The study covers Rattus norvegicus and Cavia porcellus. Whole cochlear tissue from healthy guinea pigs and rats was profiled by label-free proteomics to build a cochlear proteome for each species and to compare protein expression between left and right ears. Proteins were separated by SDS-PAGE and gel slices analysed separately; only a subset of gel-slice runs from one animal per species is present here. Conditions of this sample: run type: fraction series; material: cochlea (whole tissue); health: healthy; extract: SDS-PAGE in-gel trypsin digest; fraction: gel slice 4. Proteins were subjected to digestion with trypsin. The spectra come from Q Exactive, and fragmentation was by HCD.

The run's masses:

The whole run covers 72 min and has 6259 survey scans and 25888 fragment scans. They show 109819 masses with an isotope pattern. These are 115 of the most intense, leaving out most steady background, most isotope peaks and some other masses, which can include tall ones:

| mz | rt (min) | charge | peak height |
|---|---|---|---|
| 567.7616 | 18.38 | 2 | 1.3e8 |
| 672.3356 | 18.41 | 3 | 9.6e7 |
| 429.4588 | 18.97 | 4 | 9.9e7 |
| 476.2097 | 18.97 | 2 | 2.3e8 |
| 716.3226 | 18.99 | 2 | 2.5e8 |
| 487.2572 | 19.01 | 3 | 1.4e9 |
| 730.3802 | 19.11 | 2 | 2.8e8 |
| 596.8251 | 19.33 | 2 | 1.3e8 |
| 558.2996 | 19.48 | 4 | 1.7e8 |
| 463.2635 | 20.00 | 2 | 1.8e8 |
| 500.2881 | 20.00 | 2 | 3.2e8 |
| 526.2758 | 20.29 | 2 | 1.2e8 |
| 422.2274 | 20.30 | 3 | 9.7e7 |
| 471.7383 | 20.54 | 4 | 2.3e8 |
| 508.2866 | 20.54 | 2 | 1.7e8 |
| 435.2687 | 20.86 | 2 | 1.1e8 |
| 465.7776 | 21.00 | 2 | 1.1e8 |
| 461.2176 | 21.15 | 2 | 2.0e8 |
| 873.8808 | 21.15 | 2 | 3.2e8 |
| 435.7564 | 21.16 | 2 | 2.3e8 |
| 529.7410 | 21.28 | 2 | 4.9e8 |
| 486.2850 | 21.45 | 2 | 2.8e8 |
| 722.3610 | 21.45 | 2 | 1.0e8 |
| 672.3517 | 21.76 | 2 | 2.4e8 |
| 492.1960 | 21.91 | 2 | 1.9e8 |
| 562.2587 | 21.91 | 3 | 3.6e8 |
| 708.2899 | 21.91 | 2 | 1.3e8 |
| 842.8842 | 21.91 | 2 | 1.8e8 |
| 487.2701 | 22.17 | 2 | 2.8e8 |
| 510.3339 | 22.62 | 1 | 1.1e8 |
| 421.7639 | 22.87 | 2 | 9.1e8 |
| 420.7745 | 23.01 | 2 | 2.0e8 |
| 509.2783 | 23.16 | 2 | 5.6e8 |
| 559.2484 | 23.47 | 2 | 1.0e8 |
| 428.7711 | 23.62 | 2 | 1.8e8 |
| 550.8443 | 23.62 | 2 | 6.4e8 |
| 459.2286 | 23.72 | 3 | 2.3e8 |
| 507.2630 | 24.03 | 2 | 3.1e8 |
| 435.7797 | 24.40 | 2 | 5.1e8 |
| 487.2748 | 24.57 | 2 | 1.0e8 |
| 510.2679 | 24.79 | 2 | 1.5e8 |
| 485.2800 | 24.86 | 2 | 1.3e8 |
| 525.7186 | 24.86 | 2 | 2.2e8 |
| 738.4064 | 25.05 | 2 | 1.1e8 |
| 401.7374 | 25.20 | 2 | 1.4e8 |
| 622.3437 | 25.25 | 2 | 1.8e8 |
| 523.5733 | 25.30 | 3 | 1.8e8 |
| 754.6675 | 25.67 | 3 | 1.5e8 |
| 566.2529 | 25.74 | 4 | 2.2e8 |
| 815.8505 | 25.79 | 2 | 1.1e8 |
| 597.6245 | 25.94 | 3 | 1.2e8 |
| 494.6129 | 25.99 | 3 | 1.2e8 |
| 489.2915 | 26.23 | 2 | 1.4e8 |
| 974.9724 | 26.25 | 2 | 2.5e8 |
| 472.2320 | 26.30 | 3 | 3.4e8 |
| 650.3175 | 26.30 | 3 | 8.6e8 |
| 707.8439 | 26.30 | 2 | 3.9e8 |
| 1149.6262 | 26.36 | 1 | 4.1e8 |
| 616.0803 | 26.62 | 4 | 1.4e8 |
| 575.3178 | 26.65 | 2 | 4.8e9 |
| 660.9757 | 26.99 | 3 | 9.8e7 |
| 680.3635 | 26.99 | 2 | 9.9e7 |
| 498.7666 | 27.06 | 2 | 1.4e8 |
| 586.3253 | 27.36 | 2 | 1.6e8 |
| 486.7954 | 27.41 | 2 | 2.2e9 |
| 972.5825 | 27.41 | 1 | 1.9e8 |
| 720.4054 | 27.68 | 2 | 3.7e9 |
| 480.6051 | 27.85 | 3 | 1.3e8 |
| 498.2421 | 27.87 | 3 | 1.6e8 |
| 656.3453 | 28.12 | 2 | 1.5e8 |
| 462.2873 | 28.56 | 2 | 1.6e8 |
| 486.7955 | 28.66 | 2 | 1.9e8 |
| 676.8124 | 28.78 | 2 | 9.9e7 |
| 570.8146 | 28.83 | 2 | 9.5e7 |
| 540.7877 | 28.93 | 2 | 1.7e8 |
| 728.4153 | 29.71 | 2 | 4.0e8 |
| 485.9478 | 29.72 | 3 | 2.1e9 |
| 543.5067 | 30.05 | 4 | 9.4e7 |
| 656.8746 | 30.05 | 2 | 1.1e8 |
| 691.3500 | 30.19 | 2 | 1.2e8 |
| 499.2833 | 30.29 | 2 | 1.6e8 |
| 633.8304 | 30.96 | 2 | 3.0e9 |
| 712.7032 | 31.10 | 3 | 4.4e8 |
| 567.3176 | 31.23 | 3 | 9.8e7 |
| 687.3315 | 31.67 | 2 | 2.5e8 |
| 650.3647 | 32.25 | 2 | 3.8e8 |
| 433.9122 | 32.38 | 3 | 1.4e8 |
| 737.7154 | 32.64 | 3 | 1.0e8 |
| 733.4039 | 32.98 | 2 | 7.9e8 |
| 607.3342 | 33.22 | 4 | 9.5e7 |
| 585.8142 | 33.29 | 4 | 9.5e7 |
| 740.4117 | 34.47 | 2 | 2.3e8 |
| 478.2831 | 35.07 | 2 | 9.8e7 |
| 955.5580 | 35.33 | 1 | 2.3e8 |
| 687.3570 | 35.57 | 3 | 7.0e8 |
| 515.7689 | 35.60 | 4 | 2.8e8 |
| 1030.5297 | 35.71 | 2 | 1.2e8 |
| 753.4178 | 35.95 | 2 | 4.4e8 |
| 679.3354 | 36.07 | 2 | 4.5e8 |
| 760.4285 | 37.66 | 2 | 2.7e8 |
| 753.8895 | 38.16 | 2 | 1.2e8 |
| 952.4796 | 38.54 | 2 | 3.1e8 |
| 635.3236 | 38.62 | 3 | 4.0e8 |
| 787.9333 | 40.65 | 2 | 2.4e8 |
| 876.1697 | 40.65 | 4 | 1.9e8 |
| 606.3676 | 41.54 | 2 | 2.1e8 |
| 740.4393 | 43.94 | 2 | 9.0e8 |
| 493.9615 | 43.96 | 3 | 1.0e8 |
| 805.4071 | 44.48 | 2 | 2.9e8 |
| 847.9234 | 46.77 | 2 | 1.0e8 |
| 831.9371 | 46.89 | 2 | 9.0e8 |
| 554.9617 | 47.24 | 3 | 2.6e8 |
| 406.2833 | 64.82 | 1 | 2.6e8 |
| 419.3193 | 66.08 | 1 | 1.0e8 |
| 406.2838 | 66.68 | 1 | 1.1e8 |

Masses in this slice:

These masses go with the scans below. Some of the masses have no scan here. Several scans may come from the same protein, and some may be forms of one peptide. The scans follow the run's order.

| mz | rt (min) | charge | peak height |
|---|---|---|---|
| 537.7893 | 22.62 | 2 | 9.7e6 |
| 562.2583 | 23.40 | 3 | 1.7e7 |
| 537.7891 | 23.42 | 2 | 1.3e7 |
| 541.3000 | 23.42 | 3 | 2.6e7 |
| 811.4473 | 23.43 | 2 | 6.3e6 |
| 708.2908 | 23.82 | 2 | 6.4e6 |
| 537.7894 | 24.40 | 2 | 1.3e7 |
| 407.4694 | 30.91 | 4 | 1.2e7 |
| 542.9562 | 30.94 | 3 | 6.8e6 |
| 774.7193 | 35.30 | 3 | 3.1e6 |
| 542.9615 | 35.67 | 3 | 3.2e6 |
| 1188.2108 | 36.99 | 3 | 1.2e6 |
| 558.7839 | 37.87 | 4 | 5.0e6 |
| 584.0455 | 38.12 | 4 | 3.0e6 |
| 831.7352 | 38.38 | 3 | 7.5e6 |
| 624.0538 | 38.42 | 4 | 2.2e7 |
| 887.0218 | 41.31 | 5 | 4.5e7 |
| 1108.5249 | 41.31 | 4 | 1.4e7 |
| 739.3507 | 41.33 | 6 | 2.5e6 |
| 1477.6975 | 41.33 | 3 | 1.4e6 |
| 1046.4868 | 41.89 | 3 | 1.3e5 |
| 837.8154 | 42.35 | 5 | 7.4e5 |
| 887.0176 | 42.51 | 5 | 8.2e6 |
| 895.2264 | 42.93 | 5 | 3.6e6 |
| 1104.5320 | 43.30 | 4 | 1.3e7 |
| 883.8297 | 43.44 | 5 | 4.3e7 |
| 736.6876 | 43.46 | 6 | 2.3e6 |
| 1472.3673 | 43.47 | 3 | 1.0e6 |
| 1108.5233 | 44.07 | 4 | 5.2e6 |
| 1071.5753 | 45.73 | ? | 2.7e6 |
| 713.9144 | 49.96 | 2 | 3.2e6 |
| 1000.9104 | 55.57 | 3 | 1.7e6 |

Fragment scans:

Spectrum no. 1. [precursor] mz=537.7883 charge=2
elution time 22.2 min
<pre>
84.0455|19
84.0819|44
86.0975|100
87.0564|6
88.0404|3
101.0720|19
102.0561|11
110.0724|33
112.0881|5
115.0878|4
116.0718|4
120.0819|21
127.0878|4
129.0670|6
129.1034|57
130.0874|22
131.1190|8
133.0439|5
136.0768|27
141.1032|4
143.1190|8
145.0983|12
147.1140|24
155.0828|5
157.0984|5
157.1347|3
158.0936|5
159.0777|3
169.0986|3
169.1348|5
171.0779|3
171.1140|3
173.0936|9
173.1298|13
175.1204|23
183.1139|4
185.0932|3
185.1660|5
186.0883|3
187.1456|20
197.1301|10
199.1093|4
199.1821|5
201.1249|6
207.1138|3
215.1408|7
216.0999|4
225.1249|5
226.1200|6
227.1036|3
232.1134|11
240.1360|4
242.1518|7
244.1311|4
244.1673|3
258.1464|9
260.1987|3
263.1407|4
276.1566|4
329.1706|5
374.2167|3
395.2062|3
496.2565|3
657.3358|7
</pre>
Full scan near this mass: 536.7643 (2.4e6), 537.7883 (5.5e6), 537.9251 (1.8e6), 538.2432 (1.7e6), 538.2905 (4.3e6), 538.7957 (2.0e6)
Peptide: unidentified

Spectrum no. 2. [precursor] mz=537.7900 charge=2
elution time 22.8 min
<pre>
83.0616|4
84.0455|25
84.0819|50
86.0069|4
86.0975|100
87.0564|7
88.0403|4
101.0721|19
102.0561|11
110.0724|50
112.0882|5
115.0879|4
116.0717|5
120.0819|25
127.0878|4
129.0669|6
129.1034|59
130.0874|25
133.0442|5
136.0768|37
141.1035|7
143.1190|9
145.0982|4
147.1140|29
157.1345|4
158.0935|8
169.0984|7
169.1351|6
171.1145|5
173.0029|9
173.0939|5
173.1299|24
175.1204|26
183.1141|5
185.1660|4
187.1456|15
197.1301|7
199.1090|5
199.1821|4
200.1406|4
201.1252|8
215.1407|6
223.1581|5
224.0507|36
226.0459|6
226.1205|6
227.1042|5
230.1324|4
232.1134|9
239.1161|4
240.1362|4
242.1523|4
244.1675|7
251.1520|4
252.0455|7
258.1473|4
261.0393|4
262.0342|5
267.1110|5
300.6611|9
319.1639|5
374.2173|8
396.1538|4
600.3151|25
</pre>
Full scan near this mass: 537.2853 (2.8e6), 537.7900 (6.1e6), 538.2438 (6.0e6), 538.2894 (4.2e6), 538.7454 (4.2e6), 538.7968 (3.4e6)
Peptide: no reliable match

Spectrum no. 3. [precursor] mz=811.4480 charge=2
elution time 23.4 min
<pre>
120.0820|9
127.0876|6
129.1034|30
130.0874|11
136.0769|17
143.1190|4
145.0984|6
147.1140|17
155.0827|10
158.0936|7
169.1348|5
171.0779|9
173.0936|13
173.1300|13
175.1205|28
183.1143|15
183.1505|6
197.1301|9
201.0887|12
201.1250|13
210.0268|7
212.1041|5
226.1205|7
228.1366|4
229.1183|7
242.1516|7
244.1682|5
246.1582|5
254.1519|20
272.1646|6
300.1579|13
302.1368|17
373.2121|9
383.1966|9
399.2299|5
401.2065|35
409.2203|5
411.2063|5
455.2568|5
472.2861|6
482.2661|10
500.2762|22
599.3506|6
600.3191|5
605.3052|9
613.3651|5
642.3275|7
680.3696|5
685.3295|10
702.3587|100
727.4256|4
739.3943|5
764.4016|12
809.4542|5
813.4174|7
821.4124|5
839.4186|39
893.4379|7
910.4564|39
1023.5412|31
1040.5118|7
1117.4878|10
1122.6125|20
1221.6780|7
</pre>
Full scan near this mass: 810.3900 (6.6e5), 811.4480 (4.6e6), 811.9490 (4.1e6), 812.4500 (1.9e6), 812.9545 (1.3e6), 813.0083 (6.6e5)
Peptide: VTAEVVLAHPGGGSTAR (0.99)
Source protein: Dolichyl-diphosphooligosaccharide--protein glycosyltransferase subunit 1 (Rpn1, P07153)
Fragment annotation: 702.36 y8, 839.42 y9, 910.46 y10, 401.21 b4, 1023.54 y11, 175.12 y1, 500.28 b5, 254.15 b3-H2O, 1122.61 y12, 302.14 internal TAE, 183.11 b2-H2O, 300.16 internal AEV, 201.13 b2, 173.09 internal TA, 173.13 a2, 201.09 internal AE, 482.27 b5-H2O, 155.08 internal PG, 685.33 y8-NH3, 605.31 y7, 383.20 b4-H2O, 373.21 a4, 893.44 y10-NH3, 229.12 internal EV, 1221.68 y13, 158.09 y1-NH3, 599.35 b6, 272.16 b3, 127.09 internal PG-CO, 145.10 internal TA-CO, 411.21 y9-H2O++, 244.17 a3, 212.10 internal PGG, 821.41 y9-H2O, 399.23 internal AEVV, 246.16 y2

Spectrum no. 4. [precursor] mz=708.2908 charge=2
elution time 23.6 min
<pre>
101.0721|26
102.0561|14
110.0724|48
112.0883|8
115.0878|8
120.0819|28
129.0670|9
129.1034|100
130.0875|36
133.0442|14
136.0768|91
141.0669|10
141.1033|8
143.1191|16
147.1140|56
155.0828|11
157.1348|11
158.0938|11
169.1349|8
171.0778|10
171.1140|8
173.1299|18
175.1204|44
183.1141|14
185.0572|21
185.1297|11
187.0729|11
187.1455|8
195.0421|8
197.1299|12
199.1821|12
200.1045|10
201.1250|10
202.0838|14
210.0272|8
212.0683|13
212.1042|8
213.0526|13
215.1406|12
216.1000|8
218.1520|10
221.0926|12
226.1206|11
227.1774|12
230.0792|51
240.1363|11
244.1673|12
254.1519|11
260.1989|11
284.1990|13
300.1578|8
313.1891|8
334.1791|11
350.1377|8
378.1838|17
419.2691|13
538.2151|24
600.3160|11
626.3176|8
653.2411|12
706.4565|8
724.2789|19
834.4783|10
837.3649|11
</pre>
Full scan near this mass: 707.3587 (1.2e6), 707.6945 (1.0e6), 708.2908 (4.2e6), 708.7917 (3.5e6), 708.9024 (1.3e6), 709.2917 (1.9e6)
Peptide: DNYGELADC[+57.0215]C[+57.0215]AK (0.99)
Source protein: Albumin (Alb, P02770)
Fragment annotation: 129.10 y1-H2O, 136.08 imm Y, 147.11 y1, 230.08 b2, 130.09 y1-NH3, 538.22 y4, 724.28 y6, 378.18 y3, 102.06 imm E, 202.08 a2, 133.04 imm C(cam), 213.05 b2-NH3, 212.07 b2-H2O, 653.24 y5, 837.36 y7, 218.15 y2, 201.13 y2-NH3, 300.16 internal GEL, 350.14 internal YGE

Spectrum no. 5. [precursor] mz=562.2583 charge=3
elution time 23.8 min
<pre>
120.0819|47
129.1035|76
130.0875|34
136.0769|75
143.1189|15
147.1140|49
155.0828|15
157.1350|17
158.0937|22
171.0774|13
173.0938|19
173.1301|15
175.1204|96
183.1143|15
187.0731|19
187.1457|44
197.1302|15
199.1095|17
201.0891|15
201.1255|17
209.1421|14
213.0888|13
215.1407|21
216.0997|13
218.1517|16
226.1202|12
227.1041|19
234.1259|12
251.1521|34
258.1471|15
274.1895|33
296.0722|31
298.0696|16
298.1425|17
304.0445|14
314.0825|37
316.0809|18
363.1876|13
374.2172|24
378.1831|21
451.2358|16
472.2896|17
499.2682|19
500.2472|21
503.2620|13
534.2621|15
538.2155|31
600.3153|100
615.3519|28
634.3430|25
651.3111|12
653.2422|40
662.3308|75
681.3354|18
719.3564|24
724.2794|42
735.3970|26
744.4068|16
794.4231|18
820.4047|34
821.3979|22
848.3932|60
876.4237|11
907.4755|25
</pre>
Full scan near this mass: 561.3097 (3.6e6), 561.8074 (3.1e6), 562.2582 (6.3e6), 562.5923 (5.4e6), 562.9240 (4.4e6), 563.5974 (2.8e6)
Against scan 4, the neutral mass is about 269.19 Da heavier. Shared peaks include scan 4's y1, y2, y3, y4, y5 and y6. Shifted by that mass: that scan's b2 to 499.27 (b4 here).
Peptide: LRDNYGELADC[+57.0215]C[+57.0215]AK (0.99)
Source protein: Albumin (Alb, P02770)
Fragment annotation: 129.10 y1-H2O, 662.33 b5, 136.08 imm Y, 848.39 b7, 147.11 y1, 724.28 y6, 653.24 y5, 820.40 a7, 130.09 y1-NH3, 538.22 y4, 719.36 b6, 378.18 y3, 499.27 b4, 201.13 y2-NH3, 218.15 y2

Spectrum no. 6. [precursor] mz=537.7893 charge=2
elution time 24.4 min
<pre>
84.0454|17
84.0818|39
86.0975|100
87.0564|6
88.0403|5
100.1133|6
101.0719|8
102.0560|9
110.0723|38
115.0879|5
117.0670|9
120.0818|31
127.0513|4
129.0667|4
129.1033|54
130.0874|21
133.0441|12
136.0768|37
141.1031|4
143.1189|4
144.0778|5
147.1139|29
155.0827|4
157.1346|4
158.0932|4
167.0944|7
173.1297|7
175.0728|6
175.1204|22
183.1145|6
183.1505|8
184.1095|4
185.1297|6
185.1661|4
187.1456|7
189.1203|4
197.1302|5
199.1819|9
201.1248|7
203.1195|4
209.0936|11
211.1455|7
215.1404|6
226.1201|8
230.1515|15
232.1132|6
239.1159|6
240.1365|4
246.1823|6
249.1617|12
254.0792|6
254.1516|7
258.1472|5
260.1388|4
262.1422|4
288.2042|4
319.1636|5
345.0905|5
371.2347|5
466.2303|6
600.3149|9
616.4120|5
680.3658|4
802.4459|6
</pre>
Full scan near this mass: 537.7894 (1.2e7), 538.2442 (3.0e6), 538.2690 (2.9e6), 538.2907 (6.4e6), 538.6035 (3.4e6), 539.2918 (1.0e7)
Peptide: [+57.0215]-SIHTLFGDK (0.45); else SIH[+57.0215]TLFGDK (0.20)
The peaks do not settle the modification site.
Source protein: Albumin (Alb, P02770), if the peptide is right
Fragment annotation, taking the likeliest candidate: 86.10 imm L/I, 129.10 y1-H2O, 84.08 imm K-NH3, 110.07 imm H, 120.08 imm F, 147.11 y1, 130.09 y1-NH3, 230.15 a2, 117.07 a1, 466.23 y4, 258.15 b2, 319.16 y3, 88.04 imm D, 262.14 y2, 240.14 b2-H2O, 680.37 y6

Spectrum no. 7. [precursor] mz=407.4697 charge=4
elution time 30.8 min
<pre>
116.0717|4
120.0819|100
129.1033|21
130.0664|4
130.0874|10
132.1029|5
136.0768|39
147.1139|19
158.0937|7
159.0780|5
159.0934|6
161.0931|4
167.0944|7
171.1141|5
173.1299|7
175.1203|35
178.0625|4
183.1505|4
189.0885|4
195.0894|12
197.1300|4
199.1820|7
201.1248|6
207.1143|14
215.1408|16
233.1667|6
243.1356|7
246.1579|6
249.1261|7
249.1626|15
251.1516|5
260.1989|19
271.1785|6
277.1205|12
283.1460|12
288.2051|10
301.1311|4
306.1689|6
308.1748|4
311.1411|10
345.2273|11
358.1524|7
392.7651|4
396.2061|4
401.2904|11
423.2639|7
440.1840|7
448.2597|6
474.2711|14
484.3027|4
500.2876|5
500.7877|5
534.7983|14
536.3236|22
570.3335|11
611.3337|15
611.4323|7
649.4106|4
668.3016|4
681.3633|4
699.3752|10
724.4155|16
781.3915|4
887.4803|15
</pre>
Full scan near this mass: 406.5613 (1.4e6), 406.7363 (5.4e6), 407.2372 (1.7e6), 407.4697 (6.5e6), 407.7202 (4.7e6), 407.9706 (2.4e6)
Peptide: PTSFLGHYLHEVAR (0.99)
Source protein: Albumin (Alb, P02770)
Fragment annotation: 120.08 imm F, 136.08 imm Y, 175.12 y1, 724.42 y6, 611.33 y5, 887.48 y7, 474.27 y4, 345.23 y3, 358.15 internal GHY, 158.09 y1-NH3, 246.16 y2, 306.17 y5++, 171.11 a2, 308.17 internal LGH

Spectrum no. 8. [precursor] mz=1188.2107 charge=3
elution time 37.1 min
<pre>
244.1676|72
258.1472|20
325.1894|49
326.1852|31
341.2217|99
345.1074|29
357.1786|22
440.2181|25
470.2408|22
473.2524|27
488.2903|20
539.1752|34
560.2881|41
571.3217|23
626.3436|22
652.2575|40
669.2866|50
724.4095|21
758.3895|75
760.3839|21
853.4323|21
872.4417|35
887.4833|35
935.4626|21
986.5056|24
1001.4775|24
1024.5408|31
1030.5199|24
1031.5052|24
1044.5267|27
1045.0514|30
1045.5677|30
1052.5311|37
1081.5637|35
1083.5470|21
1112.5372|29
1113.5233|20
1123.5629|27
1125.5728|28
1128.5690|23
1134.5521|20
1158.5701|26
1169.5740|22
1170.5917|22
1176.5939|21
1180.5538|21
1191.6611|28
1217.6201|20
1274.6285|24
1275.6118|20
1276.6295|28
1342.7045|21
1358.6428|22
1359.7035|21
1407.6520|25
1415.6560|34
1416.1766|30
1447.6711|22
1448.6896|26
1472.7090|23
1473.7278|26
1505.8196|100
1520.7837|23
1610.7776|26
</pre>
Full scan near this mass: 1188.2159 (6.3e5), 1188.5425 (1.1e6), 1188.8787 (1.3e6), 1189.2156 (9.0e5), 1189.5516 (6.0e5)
Peptide: DDNPNLPPFQRPEAEAM[+15.9949]C[+57.0215]TSFQENPTSFLGH (0.45); else DDNPNLPPFQRP[+15.9949]EAEAMC[+57.0215]TSFQENPTSFLGH (0.15); else DDNPNLP[+15.9949]PFQRPEAEAMC[+57.0215]TSFQENPTSFLGH (0.15); else DDNPNLPP[+15.9949]FQRPEAEAMC[+57.0215]TSFQENPTSFLGH (0.15)
The peaks do not settle the modification site.
Source protein: Albumin (Alb, P02770)
Fragment annotation, taking the likeliest candidate: 758.39 y7, 669.29 b6, 325.19 internal PNL, 560.29 y5, 652.26 b6-NH3, 872.44 y8, 539.18 b5-NH3, 1415.66 y25-CH4SO++, 326.19 y3, 345.11 b3, 1276.63 b11-H2O, 473.25 y4, 1001.48 y9, 470.24 internal PPFQ, 626.34 internal PPFQR, 1447.67 y25++

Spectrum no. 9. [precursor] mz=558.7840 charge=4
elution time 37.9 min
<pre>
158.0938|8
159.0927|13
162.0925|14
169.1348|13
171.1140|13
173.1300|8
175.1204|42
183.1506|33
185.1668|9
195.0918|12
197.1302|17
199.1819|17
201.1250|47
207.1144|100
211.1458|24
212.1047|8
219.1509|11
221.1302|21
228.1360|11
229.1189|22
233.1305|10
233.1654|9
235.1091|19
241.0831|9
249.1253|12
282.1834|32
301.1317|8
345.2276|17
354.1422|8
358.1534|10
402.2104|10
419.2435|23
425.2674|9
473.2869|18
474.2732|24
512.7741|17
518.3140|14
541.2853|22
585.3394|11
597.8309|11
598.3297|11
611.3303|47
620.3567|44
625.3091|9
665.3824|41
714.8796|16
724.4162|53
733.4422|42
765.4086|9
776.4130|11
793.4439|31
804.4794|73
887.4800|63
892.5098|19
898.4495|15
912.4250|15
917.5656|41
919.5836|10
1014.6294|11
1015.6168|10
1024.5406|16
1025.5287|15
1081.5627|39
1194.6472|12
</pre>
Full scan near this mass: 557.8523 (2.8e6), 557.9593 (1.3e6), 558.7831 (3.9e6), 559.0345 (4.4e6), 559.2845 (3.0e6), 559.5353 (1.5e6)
Against scan 7, the neutral mass is about 605.26 Da heavier. Recurring here: scan 7's y1, y3, y4, y5, y6 and y7.
Peptide: SFQENPTSFLGHYLHEVAR (0.99)
Source protein: Albumin (Alb, P02770)
Fragment annotation: 207.11 a2, 887.48 y7, 724.42 y6, 611.33 y5, 175.12 y1, 1081.56 y9, 474.27 y4, 541.29 y9++, 235.11 b2, 512.77 y8++, 345.23 y3, 1024.54 y8, 714.88 y12++, 1194.65 y10, 598.33 y10++ isotope, 597.83 y10++, 358.15 internal GHY, 765.41 y13++, 158.09 y1-NH3

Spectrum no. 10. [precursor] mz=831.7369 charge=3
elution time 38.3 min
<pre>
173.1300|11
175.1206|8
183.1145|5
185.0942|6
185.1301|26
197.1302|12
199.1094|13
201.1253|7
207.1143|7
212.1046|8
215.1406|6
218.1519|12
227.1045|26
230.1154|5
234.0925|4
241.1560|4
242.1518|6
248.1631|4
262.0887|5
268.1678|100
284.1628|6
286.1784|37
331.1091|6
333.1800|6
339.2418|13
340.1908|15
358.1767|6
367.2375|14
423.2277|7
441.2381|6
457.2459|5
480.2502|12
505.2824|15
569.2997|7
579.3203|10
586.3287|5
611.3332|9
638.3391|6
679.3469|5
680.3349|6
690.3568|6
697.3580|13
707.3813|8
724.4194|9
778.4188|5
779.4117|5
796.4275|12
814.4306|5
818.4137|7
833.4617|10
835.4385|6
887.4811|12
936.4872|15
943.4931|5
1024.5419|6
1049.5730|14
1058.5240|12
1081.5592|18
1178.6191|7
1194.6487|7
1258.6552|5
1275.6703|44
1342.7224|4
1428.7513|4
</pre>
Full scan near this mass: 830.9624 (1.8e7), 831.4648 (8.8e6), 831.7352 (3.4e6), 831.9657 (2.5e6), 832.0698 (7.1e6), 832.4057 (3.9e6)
Against scan 9, the neutral mass is about 261.08 Da heavier. Recurring here: that scan's y1, y5, y6, y7, y8, y9 and y10.
Peptide: C[+57.0215]TSFQENPTSFLGHYLHEVAR (0.90)
Source protein: Albumin (Alb, P02770)
Fragment annotation: 1081.56 y9, 887.48 y7, 611.33 y5, 724.42 y6, 175.12 y1, 1194.65 y10, 331.11 b3-H2O, 1024.54 y8, 262.09 b2, 457.25 y4-NH3, 1428.75 y12, 234.09 a2

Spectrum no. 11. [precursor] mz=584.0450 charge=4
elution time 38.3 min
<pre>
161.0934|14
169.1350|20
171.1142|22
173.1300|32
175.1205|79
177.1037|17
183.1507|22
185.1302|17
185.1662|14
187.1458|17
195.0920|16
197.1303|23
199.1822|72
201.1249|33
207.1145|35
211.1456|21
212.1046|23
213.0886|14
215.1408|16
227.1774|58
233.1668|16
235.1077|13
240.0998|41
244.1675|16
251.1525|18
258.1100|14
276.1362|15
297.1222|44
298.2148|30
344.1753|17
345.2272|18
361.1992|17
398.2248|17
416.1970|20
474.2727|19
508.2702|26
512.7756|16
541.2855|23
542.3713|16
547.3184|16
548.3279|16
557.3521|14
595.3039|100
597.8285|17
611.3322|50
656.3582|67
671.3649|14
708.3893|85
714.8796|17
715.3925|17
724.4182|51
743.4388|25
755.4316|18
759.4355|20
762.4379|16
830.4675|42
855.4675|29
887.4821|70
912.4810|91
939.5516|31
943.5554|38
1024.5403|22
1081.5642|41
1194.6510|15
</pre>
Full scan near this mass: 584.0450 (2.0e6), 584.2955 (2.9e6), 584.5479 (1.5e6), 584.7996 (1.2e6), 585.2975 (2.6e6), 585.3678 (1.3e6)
Relative to scan 9, the neutral mass is about 101.04 Da heavier. Shared peaks include scan 9's y7, y8, y8++, y9, y9++, y10, y10++ and y12++.
Peptide: TSFQENPTSFLGHYLHEVAR (0.99)
Source protein: Albumin (Alb, P02770)
Fragment annotation: 175.12 y1, 887.48 y7, 724.42 y6, 611.33 y5, 1081.56 y9, 541.29 y9++, 1024.54 y8, 474.27 y4, 345.23 y3, 714.88 y12++, 597.83 y10++, 512.78 y8++, 1194.65 y10, 161.09 a2, 671.36 y11++

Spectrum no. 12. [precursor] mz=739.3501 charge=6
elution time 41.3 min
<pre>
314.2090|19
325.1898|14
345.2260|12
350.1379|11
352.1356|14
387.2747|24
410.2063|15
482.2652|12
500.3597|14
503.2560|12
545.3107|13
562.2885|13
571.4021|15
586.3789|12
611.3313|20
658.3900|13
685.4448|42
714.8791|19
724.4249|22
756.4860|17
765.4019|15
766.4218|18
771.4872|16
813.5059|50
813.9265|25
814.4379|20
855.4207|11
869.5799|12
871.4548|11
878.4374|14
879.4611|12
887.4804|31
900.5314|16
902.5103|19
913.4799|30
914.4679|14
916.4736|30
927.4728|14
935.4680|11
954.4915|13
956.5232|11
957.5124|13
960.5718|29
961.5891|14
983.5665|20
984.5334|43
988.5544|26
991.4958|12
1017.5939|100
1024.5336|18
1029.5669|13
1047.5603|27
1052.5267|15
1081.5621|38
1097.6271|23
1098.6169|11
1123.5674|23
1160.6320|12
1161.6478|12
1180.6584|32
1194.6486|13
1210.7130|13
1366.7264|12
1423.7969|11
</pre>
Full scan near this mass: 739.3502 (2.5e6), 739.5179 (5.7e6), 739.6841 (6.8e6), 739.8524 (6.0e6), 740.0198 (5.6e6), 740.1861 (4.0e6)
Relative to scan 10, the neutral mass is about 1937.87 Da heavier. Shared peaks include scan 10's y5, y7, y8, y9 and y10.
Peptide: DDNPNLPPFQRPEAEAM[+15.9949]C[+57.0215]TSFQENPTSFLGHYLHEVAR (0.90)
Source protein: Albumin (Alb, P02770)
Fragment annotation: 1081.56 y9, 887.48 y7, 813.93 y14++, 611.33 y5, 714.88 y12++, 1024.53 y8, 765.40 y13++, 1194.65 y10, 345.23 y3, 935.47 y16++

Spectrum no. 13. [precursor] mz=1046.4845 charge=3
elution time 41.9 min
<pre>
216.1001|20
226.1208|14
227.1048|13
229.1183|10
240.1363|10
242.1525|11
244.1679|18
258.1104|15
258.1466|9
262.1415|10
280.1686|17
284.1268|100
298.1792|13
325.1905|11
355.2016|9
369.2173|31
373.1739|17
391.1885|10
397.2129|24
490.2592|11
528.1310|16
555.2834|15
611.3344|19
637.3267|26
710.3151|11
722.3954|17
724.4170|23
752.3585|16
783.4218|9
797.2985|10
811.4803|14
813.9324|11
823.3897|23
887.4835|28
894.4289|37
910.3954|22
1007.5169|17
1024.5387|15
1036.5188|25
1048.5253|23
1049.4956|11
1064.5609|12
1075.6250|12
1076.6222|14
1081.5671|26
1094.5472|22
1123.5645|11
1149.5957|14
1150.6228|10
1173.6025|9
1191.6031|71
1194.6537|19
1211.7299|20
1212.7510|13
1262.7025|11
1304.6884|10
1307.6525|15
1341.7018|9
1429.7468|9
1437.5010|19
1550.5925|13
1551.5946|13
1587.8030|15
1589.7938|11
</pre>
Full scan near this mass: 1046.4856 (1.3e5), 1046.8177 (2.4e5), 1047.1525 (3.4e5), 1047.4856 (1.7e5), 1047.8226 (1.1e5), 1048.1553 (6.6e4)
Against scan 12, this peptide measures about 1293.63 Da lighter. Recurring here: scan 12's y5, y7, y8, y9, y10 and y14++.
Peptide: PEAEAM[+15.9949]C[+57.0215]TSFQENPTSFLGHYLHEVAR (0.85)
Source protein: Albumin (Alb, P02770)
Fragment annotation: 887.48 y7, 1081.57 y9, 724.42 y6, 611.33 y5, 1194.65 y10, 1007.52 y8-NH3, 1024.54 y8, 227.10 b2, 813.93 y14++

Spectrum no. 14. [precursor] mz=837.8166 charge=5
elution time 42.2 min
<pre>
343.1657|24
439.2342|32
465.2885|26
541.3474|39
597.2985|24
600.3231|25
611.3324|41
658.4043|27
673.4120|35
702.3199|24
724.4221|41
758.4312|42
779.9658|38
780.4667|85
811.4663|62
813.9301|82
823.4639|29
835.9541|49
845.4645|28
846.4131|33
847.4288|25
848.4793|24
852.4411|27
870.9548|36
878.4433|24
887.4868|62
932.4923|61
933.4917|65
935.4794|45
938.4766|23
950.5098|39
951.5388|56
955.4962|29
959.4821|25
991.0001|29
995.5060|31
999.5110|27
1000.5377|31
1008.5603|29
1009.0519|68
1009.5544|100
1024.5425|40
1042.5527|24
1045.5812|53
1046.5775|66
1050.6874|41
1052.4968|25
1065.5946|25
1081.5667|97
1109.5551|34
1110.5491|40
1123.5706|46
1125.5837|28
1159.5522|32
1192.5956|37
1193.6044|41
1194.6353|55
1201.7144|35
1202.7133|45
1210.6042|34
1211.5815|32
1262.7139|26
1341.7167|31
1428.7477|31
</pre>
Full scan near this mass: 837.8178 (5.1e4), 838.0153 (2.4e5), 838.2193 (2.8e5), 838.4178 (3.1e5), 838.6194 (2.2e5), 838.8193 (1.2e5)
Compared with scan 10, the neutral mass is about 1691.86 Da heavier. Recurring here: scan 10's y5, y6, y7, y8, y9, y10 and y12.
Peptide: NPNLPPFQRPEAEAMC[+57.0215]TSFQENPTSFLGHYLHEVAR (0.90)
Source protein: Albumin (Alb, P02770)
Fragment annotation: 1081.57 y9, 813.93 y14++, 1046.58 b9-H2O, 887.49 y7, 1194.64 y10, 935.48 y16++, 724.42 y6, 611.33 y5, 1024.54 y8, 870.95 y15++, 439.23 b4, 1341.72 y11, 1428.75 y12, 991.00 y17-NH3++, 999.51 y17++

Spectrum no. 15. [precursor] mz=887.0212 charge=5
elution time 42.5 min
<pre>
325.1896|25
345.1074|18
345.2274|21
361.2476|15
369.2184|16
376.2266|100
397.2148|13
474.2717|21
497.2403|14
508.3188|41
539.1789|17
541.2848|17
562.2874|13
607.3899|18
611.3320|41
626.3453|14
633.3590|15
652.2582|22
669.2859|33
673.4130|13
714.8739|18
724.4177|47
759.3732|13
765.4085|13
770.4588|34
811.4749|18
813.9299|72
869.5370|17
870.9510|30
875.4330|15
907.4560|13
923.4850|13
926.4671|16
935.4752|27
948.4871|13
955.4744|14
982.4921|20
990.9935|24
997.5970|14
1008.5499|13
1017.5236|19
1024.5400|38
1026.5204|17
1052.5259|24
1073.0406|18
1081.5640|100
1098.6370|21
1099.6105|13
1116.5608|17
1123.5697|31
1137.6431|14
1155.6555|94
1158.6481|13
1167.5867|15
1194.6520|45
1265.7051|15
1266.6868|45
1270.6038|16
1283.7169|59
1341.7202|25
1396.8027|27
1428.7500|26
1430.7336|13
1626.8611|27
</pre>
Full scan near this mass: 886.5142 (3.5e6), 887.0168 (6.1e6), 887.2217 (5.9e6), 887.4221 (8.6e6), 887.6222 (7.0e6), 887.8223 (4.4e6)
Same neutral mass as scan 12, at another charge. Shared peaks include that scan's y5, y8, y9, y10, y12++, y13++, y14++ and y16++.
Peptide: DDNPNLPPFQRPEAEAM[+15.9949]C[+57.0215]TSFQENPTSFLGHYLHEVAR (0.90)
Source protein: Albumin (Alb, P02770)
Fragment annotation: 1081.56 y9, 813.93 y14++, 724.42 y6, 1194.65 y10, 611.33 y5, 1024.54 y8, 669.29 b6, 870.95 y15++, 935.48 y16++, 1626.86 y14, 1428.75 y12, 325.19 internal PNL, 1341.72 y11, 990.99 y17-NH3++, 652.26 b6-NH3, 474.27 y4, 345.23 y3, 714.87 y12++, 345.11 b3, 1073.04 y18++, 539.18 b5-NH3, 541.28 y9++, 1116.56 y19++, 926.47 y16-H2O++, 626.35 internal PPFQR, 765.41 y13++

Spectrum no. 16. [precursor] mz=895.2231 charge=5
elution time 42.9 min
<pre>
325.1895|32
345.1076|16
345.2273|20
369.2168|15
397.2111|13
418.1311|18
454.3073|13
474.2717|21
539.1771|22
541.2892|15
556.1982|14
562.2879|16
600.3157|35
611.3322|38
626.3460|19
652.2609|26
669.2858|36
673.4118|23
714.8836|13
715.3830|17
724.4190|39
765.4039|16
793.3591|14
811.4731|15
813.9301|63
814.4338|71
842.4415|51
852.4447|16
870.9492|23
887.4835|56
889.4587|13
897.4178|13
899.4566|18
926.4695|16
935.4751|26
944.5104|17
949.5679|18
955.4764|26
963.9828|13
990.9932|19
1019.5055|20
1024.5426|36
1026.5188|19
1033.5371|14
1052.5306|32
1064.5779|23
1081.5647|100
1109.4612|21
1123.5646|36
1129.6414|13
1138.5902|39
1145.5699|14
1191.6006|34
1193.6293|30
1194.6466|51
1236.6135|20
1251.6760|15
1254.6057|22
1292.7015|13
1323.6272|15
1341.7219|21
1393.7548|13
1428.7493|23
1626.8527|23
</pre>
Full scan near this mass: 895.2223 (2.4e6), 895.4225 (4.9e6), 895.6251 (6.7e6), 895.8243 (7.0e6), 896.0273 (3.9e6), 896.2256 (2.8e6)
Peptide: DDNPNLPPFQRPE[+57.0215]AEAMC[+57.0215]TSFQENPTSFLGHYLHEVAR (0.10); else DDNPNLPPFQRPEAE[+57.0215]AMC[+57.0215]TSFQENPTSFLGHYLHEVAR (0.10); else DDNPNLPPFQRPEAEAMC[+57.0215]TSFQE[+57.0215]NPTSFLGHYLHEVAR (0.10)
The peaks do not settle the modification site.
Source protein: Albumin (Alb, P02770), if the peptide is right
Fragment annotation, taking the likeliest candidate: 1081.56 y9, 814.43 y14++ isotope, 813.93 y14++, 887.48 y7, 1194.65 y10, 724.42 y6, 611.33 y5, 669.29 b6, 1024.54 y8, 325.19 internal PNL, 935.48 y16++, 652.26 b6-NH3, 870.95 y15++, 1428.75 y12, 1626.85 y14, 539.18 b5-NH3, 474.27 y4, 1341.72 y11, 345.23 y3, 990.99 y17-NH3++, 626.35 internal PPFQR, 715.38 y12++ isotope, 926.47 y16-H2O++, 765.40 y13++, 345.11 b3, 541.29 y9++, 714.88 y12++

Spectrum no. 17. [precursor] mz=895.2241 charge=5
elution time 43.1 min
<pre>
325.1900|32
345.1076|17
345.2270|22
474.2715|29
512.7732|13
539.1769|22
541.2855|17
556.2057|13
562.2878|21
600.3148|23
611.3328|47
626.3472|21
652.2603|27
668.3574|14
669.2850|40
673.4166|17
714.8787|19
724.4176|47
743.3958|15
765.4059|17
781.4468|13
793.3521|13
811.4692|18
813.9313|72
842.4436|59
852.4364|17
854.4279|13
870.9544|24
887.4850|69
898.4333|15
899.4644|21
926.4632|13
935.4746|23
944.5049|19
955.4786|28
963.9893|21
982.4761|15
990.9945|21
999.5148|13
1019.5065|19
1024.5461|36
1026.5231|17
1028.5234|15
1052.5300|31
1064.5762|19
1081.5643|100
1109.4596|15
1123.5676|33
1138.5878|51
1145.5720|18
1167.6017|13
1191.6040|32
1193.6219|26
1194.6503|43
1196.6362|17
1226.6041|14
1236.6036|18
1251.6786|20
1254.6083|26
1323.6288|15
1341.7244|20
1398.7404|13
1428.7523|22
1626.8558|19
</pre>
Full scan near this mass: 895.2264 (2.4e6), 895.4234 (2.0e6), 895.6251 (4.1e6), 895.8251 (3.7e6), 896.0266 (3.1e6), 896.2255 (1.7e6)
Peptide: DDNPNLPPFQRPE[+57.0215]AEAMC[+57.0215]TSFQENPTSFLGHYLHEVAR (0.15); else DDNPNLPPFQRPEAE[+57.0215]AMC[+57.0215]TSFQENPTSFLGHYLHEVAR (0.15); else DDNPNLPPFQRPEAEAMC[+57.0215]TSFQE[+57.0215]NPTSFLGHYLHEVAR (0.05)
The peaks do not settle the modification site.
Source protein: Albumin (Alb, P02770), if the peptide is right
Fragment annotation, taking the likeliest candidate: 1081.56 y9, 813.93 y14++, 887.49 y7, 611.33 y5, 724.42 y6, 1194.65 y10, 669.29 b6, 1024.55 y8, 325.19 internal PNL, 474.27 y4, 652.26 b6-NH3, 870.95 y15++, 935.47 y16++, 345.23 y3, 539.18 b5-NH3, 1428.75 y12, 990.99 y17-NH3++, 626.35 internal PPFQR, 1341.72 y11, 1626.86 y14, 714.88 y12++, 345.11 b3, 541.29 y9++, 765.41 y13++, 556.21 b5, 926.46 y16-H2O++, 512.77 y8++, 999.51 y17++

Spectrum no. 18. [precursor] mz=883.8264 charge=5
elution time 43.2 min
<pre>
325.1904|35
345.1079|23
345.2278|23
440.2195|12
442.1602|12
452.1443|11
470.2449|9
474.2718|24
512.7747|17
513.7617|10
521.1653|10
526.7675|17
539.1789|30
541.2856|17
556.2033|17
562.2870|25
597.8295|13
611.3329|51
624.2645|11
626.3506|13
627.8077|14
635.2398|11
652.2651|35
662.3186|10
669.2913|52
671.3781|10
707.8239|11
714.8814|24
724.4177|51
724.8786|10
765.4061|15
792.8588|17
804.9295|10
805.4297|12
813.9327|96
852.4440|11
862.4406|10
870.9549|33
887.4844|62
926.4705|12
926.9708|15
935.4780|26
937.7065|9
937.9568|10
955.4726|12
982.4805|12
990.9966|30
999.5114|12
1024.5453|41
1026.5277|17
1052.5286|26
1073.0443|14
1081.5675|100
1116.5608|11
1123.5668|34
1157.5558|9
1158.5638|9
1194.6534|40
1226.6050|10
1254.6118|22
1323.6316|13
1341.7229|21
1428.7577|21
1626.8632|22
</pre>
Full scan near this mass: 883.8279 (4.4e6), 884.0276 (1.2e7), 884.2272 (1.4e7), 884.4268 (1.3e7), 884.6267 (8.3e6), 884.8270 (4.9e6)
Relative to scan 12, the neutral mass is about 15.96 Da lighter. Shared peaks include that scan's y7, y8, y9, y10, y12++, y13++, y14++ and y16++.
Peptide: DDNPNLPPFQRPEAEAMC[+57.0215]TSFQENPTSFLGHYLHEVAR (0.99)
Source protein: Albumin (Alb, P02770)
Fragment annotation: 1081.57 y9, 813.93 y14++, 887.48 y7, 669.29 b6, 724.42 y6, 611.33 y5, 1024.55 y8, 1194.65 y10, 325.19 internal PNL, 652.27 b6-NH3, 870.95 y15++, 991.00 y17-NH3++, 539.18 b5-NH3, 935.48 y16++, 474.27 y4, 714.88 y12++, 345.23 y3, 345.11 b3, 1626.86 y14, 1428.76 y12, 1341.72 y11, 556.20 b5, 541.29 y9++, 512.77 y8++, 926.97 y16-NH3++, 765.41 y13++, 1073.04 y18++, 626.35 internal PPFQR, 597.83 y10++, 926.47 y16-H2O++, 999.51 y17++, 805.43 y14-H2O++ isotope, 442.16 b4, 1116.56 y19++, 862.44 y15-NH3++, 804.93 y14-H2O++, 470.24 internal PPFQ, 1158.56 y20-NH3++

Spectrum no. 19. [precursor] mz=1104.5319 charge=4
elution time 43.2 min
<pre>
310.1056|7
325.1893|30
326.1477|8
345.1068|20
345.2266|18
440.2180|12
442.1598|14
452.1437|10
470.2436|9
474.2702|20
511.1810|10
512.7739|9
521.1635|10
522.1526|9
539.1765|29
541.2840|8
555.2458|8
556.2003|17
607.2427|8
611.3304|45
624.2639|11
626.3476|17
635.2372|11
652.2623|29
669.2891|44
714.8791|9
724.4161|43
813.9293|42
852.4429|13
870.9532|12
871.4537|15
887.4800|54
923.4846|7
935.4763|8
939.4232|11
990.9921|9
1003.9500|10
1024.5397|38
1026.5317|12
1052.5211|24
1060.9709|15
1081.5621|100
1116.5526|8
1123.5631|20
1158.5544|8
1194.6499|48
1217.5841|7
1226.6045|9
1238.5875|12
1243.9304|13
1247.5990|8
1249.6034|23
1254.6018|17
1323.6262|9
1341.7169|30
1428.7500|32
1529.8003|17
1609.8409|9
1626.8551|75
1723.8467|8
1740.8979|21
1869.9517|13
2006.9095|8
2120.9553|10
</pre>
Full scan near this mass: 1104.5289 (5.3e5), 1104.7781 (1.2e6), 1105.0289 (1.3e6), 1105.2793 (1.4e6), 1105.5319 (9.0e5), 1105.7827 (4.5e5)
The same neutral mass as scan 18, in a different charge state and at about the same time. The peaks in common include that scan's y11, y12, y12++, y14, y14++, y15++, y16++ and y19++.
Peptide: DDNPNLPPFQRPEAEAMC[+57.0215]TSFQENPTSFLGHYLHEVAR (0.99)
Source protein: Albumin (Alb, P02770)
Fragment annotation: 1081.56 y9, 1626.86 y14, 887.48 y7, 1194.65 y10, 611.33 y5, 669.29 b6, 724.42 y6, 813.93 y14++, 1024.54 y8, 1428.75 y12, 1341.72 y11, 325.19 internal PNL, 539.18 b5-NH3, 652.26 b6-NH3, 1249.60 y32+++, 1740.90 y15, 345.11 b3, 474.27 y4, 345.23 y3, 1529.80 y13, 556.20 b5, 626.35 internal PPFQR, 871.45 y15++ isotope, 442.16 b4, 1869.95 y16, 1238.59 y21-NH3++, 870.95 y15++, 714.88 y12++, 512.77 y8++, 990.99 y17-NH3++, 470.24 internal PPFQ, 326.15 internal NPN, 541.28 y9++, 1158.55 y20-NH3++, 1116.55 y19++, 935.48 y16++

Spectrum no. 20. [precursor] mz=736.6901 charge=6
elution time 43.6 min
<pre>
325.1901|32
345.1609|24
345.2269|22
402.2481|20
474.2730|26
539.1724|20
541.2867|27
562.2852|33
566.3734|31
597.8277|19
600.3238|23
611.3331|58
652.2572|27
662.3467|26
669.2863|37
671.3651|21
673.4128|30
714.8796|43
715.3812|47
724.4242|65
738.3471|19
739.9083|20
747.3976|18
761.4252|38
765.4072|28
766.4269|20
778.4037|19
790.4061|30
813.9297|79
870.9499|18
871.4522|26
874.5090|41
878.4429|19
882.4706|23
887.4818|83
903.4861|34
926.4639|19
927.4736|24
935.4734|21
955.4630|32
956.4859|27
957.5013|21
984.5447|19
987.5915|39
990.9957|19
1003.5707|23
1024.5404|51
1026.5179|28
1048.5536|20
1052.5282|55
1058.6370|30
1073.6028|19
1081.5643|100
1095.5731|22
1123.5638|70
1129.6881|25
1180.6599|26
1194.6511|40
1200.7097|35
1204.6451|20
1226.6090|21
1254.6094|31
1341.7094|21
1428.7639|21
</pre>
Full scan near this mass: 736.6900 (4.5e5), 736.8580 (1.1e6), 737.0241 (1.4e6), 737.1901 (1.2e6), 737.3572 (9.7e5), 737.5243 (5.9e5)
The same neutral mass as scan 18, in a different charge state and at about the same time. Recurring here: scan 18's y10++, y11, y12, y12++, y13++, y14++, y15++ and y16++.
Peptide: DDNPNLPPFQRPEAEAMC[+57.0215]TSFQENPTSFLGHYLHEVAR (0.90)
Source protein: Albumin (Alb, P02770)
Fragment annotation: 1081.56 y9, 887.48 y7, 813.93 y14++, 724.42 y6, 611.33 y5, 1024.54 y8, 715.38 y12++ isotope, 714.88 y12++, 1194.65 y10, 669.29 b6, 325.19 internal PNL, 765.41 y13++, 652.26 b6-NH3, 541.29 y9++, 871.45 y15++ isotope, 474.27 y4, 345.23 y3, 671.37 y11++, 1341.71 y11, 935.47 y16++, 1428.76 y12, 539.17 b5-NH3, 991.00 y17-NH3++, 597.83 y10++, 926.46 y16-H2O++, 870.95 y15++

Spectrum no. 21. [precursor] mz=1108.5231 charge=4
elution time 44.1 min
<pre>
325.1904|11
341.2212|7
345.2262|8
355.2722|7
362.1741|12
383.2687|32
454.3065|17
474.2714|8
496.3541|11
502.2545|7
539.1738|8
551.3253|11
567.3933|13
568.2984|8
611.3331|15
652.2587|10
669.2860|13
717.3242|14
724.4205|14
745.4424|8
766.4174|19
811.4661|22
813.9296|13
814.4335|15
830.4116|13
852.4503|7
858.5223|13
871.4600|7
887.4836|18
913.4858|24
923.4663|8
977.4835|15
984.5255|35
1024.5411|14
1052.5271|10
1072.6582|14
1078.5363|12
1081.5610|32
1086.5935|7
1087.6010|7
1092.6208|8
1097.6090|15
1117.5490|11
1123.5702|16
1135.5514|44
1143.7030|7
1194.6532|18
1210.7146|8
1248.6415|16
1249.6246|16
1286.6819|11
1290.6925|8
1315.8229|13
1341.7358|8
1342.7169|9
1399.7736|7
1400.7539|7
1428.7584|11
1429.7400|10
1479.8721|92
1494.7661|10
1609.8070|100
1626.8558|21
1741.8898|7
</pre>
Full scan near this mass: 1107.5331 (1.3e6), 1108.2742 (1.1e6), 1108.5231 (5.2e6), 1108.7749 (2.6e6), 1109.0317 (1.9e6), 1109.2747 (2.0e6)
The same neutral mass as scan 15, at another charge, but 2 min later. The peaks in common include scan 15's y6, y8, y9, y10, y11, y12, y14 and y14++.
Peptide: DDNPNLPPFQRPEAEAM[+15.9949]C[+57.0215]TSFQENPTSFLGHYLHEVAR (0.90)
Source protein: Albumin (Alb, P02770)
Fragment annotation: 1609.81 y14-NH3, 1081.56 y9, 1626.86 y14, 887.48 y7, 1194.65 y10, 814.43 y14++ isotope, 611.33 y5, 1024.54 y8, 724.42 y6, 669.29 b6, 813.93 y14++, 1428.76 y12, 325.19 internal PNL, 652.26 b6-NH3, 539.17 b5-NH3, 474.27 y4, 345.23 y3, 1341.74 y11

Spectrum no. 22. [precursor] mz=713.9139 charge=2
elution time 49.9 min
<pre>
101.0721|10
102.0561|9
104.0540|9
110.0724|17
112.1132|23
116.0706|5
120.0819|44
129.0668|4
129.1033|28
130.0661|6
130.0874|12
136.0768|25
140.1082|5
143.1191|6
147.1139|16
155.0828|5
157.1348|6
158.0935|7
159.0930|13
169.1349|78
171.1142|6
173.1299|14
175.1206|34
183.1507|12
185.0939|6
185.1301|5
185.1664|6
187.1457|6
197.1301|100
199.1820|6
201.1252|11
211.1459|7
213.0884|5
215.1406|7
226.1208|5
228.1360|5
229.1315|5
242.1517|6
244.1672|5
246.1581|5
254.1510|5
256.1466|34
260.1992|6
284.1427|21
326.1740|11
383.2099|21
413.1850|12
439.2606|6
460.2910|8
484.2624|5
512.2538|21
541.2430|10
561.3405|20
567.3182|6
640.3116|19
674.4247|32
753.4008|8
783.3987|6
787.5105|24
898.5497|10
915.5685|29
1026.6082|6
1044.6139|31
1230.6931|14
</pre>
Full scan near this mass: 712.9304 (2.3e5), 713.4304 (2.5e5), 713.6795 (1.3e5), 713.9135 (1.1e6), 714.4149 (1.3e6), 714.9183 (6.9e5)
Peptide: RVRNLLYEHAR (0.50)
Source protein: Serine--tRNA ligase, mitochondrial (Sars2, D3ZM09), if the peptide is right
Fragment annotation: 175.12 y1, 1044.61 b8, 915.57 b7, 136.08 imm Y, 383.21 y3, 512.25 y4, 110.07 imm H, 898.55 b7-NH3, 102.06 imm E, 158.09 y1-NH3, 1026.61 b8-H2O, 246.16 y2, 229.13 y2-NH3

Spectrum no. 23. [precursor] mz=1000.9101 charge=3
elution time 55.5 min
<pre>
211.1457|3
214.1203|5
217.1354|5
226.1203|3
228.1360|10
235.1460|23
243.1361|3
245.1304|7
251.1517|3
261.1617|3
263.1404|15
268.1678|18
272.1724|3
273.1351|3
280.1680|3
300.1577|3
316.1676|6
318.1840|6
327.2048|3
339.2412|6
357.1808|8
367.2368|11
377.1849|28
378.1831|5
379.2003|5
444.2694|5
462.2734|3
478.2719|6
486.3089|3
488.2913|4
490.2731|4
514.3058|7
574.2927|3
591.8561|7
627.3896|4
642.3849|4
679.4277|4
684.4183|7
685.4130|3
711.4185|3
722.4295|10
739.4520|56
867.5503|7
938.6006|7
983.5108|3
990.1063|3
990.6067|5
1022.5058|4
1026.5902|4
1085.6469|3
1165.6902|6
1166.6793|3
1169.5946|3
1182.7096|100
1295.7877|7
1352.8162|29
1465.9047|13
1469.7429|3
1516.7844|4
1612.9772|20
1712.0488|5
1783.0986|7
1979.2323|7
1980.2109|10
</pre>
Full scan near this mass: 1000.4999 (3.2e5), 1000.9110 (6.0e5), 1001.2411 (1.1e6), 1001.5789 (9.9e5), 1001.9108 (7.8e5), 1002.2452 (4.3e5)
Peptide: YVNLEGFAQPVAVFLGIPFAKPPLGSLR (0.99)
Source protein: Carboxylesterase 1D (Ces1d, P16303)
Fragment annotation: 1182.71 y11, 739.45 y7, 1352.82 y13, 377.18 b3, 235.15 a2, 1612.98 y15, 268.17 internal PVA, 263.14 b2, 1465.90 y14, 367.24 internal PVAV, 228.14 internal NL, 722.43 y7-NH3, 357.18 internal NLE, 1979.23 y19, 867.55 y8, 514.31 internal PVAVF, 1295.79 y12, 245.13 b2-H2O, 938.60 y9, 1783.10 y17, 591.86 y11++, 318.18 internal AVF, 316.17 internal PFA, 1165.69 y11-NH3, 990.61 y19++ isotope, 1712.05 y16, 214.12 internal VN, 490.27 b4, 1022.51 b9, 627.39 internal PVAVFL, 261.16 internal FL, 300.16 internal LEG, 243.14 internal LE, 1085.65 y10, 226.12 internal QP, 327.20 internal VNL, 990.11 y19++, 211.15 internal IP, 462.27 a4

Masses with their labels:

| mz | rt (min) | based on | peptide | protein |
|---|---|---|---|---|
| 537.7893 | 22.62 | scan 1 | not assigned | - |
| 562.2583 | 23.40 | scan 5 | LRDNYGELADC[+57.0215]C[+57.0215]AK | Alb |
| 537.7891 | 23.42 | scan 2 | not assigned | - |
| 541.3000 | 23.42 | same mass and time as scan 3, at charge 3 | VTAEVVLAHPGGGSTAR | Rpn1 |
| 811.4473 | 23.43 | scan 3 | VTAEVVLAHPGGGSTAR | Rpn1 |
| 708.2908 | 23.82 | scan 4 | DNYGELADC[+57.0215]C[+57.0215]AK | Alb |
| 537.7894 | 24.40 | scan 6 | [+57.0215]-SIHTLFGDK (only a guess) | Alb, if the peptide is right |
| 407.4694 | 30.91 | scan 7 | PTSFLGHYLHEVAR | Alb |
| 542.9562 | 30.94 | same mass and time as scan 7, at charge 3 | PTSFLGHYLHEVAR | Alb |
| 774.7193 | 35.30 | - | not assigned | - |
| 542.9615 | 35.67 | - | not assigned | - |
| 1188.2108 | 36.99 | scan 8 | DDNPNLPPFQRPEAEAM[+15.9949]C[+57.0215]TSFQENPTSFLGH (site uncertain) | Alb |
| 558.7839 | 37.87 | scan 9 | SFQENPTSFLGHYLHEVAR | Alb |
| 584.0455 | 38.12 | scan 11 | TSFQENPTSFLGHYLHEVAR | Alb |
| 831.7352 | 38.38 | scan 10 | C[+57.0215]TSFQENPTSFLGHYLHEVAR | Alb |
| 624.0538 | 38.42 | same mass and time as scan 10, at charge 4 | C[+57.0215]TSFQENPTSFLGHYLHEVAR | Alb |
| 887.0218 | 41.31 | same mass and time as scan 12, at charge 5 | DDNPNLPPFQRPEAEAM[+15.9949]C[+57.0215]TSFQENPTSFLGHYLHEVAR | Alb |
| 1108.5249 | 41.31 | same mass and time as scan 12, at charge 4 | DDNPNLPPFQRPEAEAM[+15.9949]C[+57.0215]TSFQENPTSFLGHYLHEVAR | Alb |
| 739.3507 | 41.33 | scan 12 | DDNPNLPPFQRPEAEAM[+15.9949]C[+57.0215]TSFQENPTSFLGHYLHEVAR | Alb |
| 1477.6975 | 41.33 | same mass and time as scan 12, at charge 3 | DDNPNLPPFQRPEAEAM[+15.9949]C[+57.0215]TSFQENPTSFLGHYLHEVAR | Alb |
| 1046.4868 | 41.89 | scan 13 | PEAEAM[+15.9949]C[+57.0215]TSFQENPTSFLGHYLHEVAR | Alb |
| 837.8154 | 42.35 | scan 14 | NPNLPPFQRPEAEAMC[+57.0215]TSFQENPTSFLGHYLHEVAR | Alb |
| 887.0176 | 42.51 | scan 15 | DDNPNLPPFQRPEAEAM[+15.9949]C[+57.0215]TSFQENPTSFLGHYLHEVAR | Alb |
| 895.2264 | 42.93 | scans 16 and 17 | DDNPNLPPFQRPE[+57.0215]AEAMC[+57.0215]TSFQENPTSFLGHYLHEVAR (only a guess) | Alb, if the peptide is right |
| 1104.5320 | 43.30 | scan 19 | DDNPNLPPFQRPEAEAMC[+57.0215]TSFQENPTSFLGHYLHEVAR | Alb |
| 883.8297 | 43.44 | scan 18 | DDNPNLPPFQRPEAEAMC[+57.0215]TSFQENPTSFLGHYLHEVAR | Alb |
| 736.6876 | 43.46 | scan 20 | DDNPNLPPFQRPEAEAMC[+57.0215]TSFQENPTSFLGHYLHEVAR | Alb |
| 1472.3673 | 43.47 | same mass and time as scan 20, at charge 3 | DDNPNLPPFQRPEAEAMC[+57.0215]TSFQENPTSFLGHYLHEVAR | Alb |
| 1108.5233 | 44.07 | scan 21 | DDNPNLPPFQRPEAEAM[+15.9949]C[+57.0215]TSFQENPTSFLGHYLHEVAR | Alb |
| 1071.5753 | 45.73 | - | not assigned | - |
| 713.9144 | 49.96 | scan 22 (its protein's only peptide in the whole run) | RVRNLLYEHAR (only a guess) | Sars2, if the peptide is right (rests on one peptide) |
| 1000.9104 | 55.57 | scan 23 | YVNLEGFAQPVAVFLGIPFAKPPLGSLR | Ces1d |

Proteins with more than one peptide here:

- Scans 4, 5, 7, 8, 9, 10, 11, 12, 13, 14, 15, 18, 19, 20 and 21: 10 peptides of Albumin (Alb, P02770). These scans cover residues 104-117 and 131-168 of its 608 residues. Scans 6, 16 and 17 may belong here too.